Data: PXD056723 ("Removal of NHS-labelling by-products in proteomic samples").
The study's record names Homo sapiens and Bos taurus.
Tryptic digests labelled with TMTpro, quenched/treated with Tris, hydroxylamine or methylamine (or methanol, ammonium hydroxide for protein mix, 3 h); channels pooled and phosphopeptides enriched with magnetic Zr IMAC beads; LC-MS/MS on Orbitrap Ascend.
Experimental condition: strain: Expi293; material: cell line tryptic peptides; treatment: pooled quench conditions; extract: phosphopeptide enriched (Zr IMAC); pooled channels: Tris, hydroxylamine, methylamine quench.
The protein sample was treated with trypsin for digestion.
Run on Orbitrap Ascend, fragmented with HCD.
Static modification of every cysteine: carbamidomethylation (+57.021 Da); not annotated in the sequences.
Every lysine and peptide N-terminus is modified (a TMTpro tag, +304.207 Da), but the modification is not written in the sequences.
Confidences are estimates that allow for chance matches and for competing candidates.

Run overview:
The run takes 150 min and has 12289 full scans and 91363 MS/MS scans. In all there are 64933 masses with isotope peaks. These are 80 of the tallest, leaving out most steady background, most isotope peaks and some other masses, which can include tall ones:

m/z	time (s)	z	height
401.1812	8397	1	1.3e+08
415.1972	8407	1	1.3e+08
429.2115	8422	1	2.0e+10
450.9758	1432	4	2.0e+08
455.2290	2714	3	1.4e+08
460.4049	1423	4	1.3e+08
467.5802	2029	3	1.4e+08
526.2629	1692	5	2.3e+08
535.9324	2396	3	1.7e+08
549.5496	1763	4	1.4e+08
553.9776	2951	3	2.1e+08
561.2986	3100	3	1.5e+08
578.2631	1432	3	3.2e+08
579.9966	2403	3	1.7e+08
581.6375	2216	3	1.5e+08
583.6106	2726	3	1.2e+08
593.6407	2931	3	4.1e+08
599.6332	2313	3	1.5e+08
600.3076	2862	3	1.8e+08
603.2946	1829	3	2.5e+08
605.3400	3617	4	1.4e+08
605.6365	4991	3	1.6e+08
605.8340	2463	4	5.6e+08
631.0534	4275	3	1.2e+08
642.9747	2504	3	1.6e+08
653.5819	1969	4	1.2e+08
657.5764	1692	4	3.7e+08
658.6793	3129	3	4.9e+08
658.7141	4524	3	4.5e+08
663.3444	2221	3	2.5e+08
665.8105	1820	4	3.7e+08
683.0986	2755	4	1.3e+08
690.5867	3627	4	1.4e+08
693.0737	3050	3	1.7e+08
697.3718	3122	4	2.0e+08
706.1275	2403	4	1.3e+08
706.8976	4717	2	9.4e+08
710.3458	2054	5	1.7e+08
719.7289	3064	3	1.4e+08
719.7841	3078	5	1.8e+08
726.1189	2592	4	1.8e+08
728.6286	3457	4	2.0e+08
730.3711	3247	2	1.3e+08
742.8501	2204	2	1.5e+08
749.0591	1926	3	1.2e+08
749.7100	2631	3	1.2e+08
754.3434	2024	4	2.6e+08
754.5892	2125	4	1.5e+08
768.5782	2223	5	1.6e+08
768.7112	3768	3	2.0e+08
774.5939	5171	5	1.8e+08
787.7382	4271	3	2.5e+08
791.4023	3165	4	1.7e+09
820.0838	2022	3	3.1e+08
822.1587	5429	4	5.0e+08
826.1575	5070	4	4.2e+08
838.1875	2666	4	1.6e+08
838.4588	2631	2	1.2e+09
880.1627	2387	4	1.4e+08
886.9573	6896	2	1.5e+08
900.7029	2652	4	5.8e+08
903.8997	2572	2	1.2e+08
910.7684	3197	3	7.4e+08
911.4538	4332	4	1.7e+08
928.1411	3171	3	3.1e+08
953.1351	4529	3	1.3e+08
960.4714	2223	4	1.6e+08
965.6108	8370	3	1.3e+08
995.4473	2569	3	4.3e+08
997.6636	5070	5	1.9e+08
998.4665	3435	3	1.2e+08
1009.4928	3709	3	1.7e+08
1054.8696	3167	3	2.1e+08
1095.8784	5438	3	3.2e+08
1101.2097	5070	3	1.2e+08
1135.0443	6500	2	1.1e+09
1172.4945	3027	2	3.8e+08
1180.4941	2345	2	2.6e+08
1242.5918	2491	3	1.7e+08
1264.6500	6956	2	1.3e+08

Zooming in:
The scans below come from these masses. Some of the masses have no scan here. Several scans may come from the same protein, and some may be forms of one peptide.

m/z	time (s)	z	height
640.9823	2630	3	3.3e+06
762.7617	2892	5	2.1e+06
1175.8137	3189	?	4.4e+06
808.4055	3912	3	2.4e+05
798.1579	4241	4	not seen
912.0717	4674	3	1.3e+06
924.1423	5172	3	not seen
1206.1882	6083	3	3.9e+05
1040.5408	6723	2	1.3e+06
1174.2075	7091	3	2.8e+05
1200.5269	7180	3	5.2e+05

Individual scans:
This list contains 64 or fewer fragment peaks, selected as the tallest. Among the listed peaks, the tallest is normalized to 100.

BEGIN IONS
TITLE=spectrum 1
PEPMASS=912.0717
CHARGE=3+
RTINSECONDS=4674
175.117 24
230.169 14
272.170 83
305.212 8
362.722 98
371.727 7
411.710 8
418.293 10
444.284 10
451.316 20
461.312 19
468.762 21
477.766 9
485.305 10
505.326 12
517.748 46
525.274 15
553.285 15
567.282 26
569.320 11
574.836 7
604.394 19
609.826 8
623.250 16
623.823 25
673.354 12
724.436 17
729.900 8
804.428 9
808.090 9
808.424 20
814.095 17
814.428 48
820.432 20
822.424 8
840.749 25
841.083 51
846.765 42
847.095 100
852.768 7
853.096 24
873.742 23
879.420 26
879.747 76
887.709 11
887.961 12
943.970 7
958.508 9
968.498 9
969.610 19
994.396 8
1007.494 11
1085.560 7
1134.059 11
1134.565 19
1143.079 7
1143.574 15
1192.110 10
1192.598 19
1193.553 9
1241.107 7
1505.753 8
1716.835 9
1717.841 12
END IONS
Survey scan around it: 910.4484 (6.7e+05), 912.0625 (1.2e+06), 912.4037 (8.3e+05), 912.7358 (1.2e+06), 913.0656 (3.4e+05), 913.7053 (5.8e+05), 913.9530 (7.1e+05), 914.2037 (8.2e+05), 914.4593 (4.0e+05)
Leading candidate: not identified

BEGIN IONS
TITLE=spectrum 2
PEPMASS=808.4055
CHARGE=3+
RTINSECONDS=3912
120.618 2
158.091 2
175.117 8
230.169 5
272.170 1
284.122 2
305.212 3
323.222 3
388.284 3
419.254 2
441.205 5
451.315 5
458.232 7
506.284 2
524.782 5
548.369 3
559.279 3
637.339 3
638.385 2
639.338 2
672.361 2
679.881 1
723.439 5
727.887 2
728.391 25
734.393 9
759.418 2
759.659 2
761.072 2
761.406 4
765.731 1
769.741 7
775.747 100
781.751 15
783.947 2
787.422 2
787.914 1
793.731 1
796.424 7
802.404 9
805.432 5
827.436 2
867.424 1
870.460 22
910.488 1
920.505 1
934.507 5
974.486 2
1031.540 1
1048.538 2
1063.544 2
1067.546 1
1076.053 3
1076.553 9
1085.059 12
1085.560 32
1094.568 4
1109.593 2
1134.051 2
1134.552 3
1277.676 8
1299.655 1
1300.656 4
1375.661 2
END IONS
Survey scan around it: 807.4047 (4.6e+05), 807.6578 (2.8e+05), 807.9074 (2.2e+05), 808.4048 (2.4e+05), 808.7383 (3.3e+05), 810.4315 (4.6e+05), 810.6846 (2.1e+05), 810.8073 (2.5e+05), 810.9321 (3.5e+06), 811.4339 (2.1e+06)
Leading candidate: NSLDASRPAGLS(ph)PTLTPGER
Est. probability: 99%
Alternatives: -
Identified fragments: y1 175.117, y4 458.232, y5 559.279, y6 672.361, y8 870.460, y13 1375.661, b1 419.254, b2 506.284, b4 734.393, b5 805.432, b7(2+) 524.782, b10(2+) 637.339, y1-17 158.091, y4-17 441.205, y11-98 1109.593, y13-98 1277.676, y13-98(2+) 639.338, y16-98(2+) 796.424, b5-18 787.422, b7-17 1031.540, b12-98(2+) 728.391, b14-98(2+) 827.436, b14-18(2+) 867.424, b16-98(2+) 934.507, b16-18(2+) 974.486, b19-98(2+) 1076.053, precursor-98(3+) 775.747, precursor-18(3+) 802.404, internal-PGE 284.122, cleaved tag 305.212

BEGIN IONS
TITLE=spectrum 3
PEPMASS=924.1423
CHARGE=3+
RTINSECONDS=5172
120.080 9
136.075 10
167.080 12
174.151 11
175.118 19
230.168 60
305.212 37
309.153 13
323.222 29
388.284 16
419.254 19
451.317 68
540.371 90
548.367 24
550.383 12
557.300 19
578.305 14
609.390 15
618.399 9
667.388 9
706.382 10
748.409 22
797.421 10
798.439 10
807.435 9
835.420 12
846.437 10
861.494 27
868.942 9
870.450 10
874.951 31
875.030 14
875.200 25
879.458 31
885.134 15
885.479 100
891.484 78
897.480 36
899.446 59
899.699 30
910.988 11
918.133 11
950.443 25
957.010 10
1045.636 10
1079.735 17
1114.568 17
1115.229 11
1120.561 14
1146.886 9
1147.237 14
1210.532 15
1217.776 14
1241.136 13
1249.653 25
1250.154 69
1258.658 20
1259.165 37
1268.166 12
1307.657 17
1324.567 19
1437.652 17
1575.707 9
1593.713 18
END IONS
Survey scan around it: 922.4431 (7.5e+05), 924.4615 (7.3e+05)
Leading candidate: NWTEDMEGGISS(ph)PVKK
Est. probability: 90%
Alternatives: NWTEDMEGGIS(ph)SPVKK [5%]
Too few site-determining ions to place the modification firmly.
Identified fragments, taking the likeliest candidate: y1 451.317, y4 1079.735, y4(2+) 540.371, y6(2+) 667.388, y11(2+) 910.988, b1 419.254, b3 706.382, b4 835.420, b5 950.443, b7 1210.532, b9 1324.567, b10 1437.652, y6-98(2+) 618.399, b12-98 1593.713, precursor-98(3+) 891.484, precursor-18(3+) 918.133, cleaved tag 305.212

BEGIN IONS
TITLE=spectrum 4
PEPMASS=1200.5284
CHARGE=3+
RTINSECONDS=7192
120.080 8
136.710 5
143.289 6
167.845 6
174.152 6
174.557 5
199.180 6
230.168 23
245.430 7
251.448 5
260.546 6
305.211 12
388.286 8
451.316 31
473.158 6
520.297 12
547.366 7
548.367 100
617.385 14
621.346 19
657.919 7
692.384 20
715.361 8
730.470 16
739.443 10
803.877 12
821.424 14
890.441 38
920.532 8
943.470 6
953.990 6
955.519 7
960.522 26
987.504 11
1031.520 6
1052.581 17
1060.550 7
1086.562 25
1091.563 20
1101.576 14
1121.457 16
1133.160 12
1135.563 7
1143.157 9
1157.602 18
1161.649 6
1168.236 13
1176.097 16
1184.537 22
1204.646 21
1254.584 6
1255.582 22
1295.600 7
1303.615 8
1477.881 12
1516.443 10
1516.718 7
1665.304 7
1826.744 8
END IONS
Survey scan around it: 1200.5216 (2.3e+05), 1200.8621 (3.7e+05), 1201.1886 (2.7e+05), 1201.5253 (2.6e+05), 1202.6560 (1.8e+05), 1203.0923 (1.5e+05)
Leading candidate: GSATAES(ph)PVACSNSCSSFILMDDLS(ph)PK
Est. probability: 99%
Alternatives: -
Identified fragments: y1 451.316, y2 548.367, y3 715.361, y5 943.470, b3 520.297, b4 621.346, b5 692.384, b6 821.424, b9 1184.537, b10 1255.582, y3-98 617.385, y4-98 730.470, y6-98 960.522, y7-98 1091.563, y8-98 1204.646, b7-98 890.441, b8-98 987.504, b9-98 1086.562, b10-98 1157.602, Imm-F 120.080, cleaved tag 305.211

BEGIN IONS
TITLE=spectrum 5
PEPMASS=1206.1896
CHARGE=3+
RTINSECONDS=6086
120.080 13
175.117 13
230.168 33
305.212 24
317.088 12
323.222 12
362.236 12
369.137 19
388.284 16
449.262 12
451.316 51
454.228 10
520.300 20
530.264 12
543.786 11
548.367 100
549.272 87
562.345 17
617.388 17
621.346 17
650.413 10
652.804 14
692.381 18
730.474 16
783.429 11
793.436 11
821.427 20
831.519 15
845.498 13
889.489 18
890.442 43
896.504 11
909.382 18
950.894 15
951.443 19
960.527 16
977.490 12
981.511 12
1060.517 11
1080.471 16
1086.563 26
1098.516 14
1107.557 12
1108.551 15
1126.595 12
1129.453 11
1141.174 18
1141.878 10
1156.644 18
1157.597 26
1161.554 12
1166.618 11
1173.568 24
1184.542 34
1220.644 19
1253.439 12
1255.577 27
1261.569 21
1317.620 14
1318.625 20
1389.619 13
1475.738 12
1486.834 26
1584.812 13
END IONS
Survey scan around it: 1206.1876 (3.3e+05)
Leading candidate: GSATAES(ph)PVACSNSCSSFILM(ox)DDLS(ph)PK picked at isotope +1
Est. probability: 65%
Alternatives: GSATAES(ph)PVACSN(deam)SCSSFILM(ox)DDLS(ph)PK [30%]
The extra dalton could be deamidation or an isotope peak.
Identified fragments, taking the likeliest candidate: y1 451.316, y2 548.367, y8 1318.625, b1 362.236, b2 449.262, b3 520.300, b4 621.346, b5 692.381, b6 821.427, b9 1184.542, b10 1255.577, y3-98 617.388, y4-98 730.474, y5-98 845.498, y6-98 960.527, y7-98 1107.557, y8-98 1220.644, b7-98 890.442, b9-98 1086.563, b10-98 1157.597, b11-98 1317.620, a6 793.436, Imm-F 120.080, cleaved tag 305.212, y7-98 iso1 1108.551

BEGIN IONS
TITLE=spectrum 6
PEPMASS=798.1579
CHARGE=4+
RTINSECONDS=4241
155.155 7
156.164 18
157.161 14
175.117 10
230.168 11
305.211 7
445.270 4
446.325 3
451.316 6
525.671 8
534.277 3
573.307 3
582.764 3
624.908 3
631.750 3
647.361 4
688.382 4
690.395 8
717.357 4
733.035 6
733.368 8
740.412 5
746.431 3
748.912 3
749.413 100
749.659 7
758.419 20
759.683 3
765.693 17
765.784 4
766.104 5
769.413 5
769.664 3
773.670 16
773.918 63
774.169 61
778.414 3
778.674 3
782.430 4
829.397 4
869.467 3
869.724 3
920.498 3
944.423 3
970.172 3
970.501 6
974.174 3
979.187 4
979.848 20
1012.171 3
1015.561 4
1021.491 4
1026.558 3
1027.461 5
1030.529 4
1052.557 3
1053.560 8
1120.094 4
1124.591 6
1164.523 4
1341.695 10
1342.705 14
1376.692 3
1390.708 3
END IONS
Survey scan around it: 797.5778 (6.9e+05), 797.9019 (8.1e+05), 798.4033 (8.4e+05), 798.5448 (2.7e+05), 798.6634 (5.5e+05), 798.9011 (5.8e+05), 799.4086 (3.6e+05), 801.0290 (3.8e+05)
Leading candidate: no confident match

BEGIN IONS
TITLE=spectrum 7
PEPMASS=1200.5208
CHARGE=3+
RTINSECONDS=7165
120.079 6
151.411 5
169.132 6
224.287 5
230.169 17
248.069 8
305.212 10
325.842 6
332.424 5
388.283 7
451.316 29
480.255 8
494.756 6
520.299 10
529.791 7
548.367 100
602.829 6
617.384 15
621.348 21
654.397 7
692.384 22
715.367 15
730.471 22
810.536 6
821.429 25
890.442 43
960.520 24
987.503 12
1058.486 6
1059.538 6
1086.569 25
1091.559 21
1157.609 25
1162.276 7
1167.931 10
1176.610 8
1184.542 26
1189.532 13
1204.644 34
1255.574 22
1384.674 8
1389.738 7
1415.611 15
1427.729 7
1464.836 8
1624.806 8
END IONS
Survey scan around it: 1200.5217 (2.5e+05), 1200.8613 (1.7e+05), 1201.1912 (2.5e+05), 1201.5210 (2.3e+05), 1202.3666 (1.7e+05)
The same precursor as scan 4 and at about the same time. Shared peaks include that scan's b4, b5, b6, b9, b10, y1, y2 and y3.
Leading candidate: GSATAES(ph)PVACSNSCSSFILMDDLS(ph)PK
Est. probability: 99%
Alternatives: -
Identified fragments: y1 451.316, y2 548.367, y3 715.367, y6 1058.486, y7 1189.532, b3 520.299, b4 621.348, b5 692.384, b6 821.429, b9 1184.542, b10 1255.574, b11 1415.611, y3-98 617.384, y4-98 730.471, y6-98 960.520, y7-98 1091.559, y8-98 1204.644, y8-98(2+) 602.829, b7-98 890.442, b8-98 987.503, b9-98 1086.569, b10-98 1157.609, internal-CS 248.069, Imm-F 120.079, cleaved tag 305.212

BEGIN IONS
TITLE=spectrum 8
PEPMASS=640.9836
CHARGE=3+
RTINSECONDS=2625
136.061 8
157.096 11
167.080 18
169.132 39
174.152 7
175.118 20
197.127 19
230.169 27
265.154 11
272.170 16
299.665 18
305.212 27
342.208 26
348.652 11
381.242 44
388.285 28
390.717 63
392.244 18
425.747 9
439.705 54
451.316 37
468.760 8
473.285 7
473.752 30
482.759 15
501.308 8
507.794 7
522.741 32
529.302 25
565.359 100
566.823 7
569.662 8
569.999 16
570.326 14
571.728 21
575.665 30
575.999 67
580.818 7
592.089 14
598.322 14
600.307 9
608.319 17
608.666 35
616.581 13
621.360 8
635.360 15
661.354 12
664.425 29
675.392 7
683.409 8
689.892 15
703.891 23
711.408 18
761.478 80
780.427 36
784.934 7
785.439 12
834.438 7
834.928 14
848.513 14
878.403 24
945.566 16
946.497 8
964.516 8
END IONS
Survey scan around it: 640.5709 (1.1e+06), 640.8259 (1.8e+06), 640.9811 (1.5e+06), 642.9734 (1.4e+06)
Leading candidate: SHS(ph)LS(ph)PSPVNK
Est. probability: 99%
Alternatives: -
Identified fragments: y1 451.316, y2 565.359, y3 664.425, y4 761.478, y4(2+) 381.242, y5 848.513, y6 945.566, y6(2+) 473.285, b1 392.244, b2 529.302, b2(2+) 265.154, b3(2+) 348.652, y7-98(2+) 507.794, b3-98 598.322, b3-98(2+) 299.665, b4-98 711.408, b5-98 878.403, b5-98(2+) 439.705, b7-18(2+) 571.728, a2 501.308, precursor-98(3+) 608.319, internal-PV-28 169.132, internal-PV 197.127, cleaved tag 305.212

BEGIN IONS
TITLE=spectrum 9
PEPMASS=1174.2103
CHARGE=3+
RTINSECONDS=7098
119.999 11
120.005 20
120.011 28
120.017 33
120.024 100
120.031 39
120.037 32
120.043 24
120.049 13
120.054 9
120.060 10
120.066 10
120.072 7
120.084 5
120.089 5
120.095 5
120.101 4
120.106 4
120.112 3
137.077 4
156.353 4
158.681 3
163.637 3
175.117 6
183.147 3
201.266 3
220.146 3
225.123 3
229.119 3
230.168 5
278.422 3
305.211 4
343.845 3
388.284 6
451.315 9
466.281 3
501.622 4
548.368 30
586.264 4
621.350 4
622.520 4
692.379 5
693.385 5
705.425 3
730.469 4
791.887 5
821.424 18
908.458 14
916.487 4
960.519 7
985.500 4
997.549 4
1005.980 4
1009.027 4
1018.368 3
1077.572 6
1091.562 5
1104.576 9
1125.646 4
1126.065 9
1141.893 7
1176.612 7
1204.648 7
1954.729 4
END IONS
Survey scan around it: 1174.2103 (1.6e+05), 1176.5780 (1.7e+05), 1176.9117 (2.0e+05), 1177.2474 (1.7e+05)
Leading candidate: GSATAESPVACSNSCSSFILMDDLS(ph)PK picked at isotope +1
Est. probability: 90%
Alternatives: -
Identified fragments: y1 451.315, y2 548.368, b4 621.350, b5 692.379, b6 821.424, b7 908.458, b9 1104.576, y4-98 730.469, y6-98 960.519, y7-98 1091.562, y7-18(2+) 586.264, y8-98 1204.648, cleaved tag 305.211, b5 iso1 693.385

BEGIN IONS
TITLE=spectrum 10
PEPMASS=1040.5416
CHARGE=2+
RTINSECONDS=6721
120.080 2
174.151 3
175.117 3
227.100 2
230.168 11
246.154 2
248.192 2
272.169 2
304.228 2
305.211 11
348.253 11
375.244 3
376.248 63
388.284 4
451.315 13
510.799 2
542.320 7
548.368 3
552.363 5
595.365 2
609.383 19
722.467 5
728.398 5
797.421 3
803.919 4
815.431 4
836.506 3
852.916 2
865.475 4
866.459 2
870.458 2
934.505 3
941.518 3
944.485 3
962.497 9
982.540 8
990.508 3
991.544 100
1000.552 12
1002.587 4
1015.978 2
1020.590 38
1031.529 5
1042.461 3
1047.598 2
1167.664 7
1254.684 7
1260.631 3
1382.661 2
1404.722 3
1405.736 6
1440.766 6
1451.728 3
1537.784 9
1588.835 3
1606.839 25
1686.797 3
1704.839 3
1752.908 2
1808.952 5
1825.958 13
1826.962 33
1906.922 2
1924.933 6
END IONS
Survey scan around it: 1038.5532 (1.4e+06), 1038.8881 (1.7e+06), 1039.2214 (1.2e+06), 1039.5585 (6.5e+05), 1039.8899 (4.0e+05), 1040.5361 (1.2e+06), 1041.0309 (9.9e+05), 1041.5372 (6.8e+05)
Leading candidate: APS(ph)WSFPSNLGTK
Est. probability: 99%
Alternatives: -
Identified fragments: y1 451.315, y2 552.363, y3 609.383, y4 722.467, y5 836.506, y7 1020.590, y7(2+) 510.799, y8 1167.664, y9 1254.684, y10 1440.766, y12(2+) 852.916, b1 376.248, y7-18 1002.587, y12-98 1606.839, y12-18 1686.797, y12-98(2+) 803.919, b3-98 542.320, b4-98 728.398, b5-98 815.431, b6-98 962.497, b6-18 1042.461, b9-98 1260.631, a1 348.253, precursor-98(2+) 991.544, precursor-18(2+) 1031.529, Imm-F 120.080, cleaved tag 305.211

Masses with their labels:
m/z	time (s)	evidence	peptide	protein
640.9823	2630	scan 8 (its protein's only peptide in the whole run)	SHS(ph)LS(ph)PSPVNK	CEP95 (rests on one peptide)
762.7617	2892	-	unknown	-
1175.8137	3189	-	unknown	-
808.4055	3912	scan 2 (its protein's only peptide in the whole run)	NSLDASRPAGLS(ph)PTLTPGER	VGLL4 (rests on one peptide)
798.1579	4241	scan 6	unknown	-
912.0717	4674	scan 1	unknown	-
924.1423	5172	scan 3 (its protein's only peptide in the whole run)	NWTEDMEGGISS(ph)PVKK (site uncertain)	NFIC (rests on one peptide)
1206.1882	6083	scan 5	GSATAES(ph)PVACSNSCSSFILM(ox)DDLS(ph)PK picked at isotope +1 (uncertain)	PABIR2
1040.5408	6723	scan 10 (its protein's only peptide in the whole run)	APS(ph)WSFPSNLGTK	DPH7 (rests on one peptide)
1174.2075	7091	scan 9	GSATAESPVACSNSCSSFILMDDLS(ph)PK picked at isotope +1	PABIR2
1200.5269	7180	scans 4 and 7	GSATAES(ph)PVACSNSCSSFILMDDLS(ph)PK	PABIR2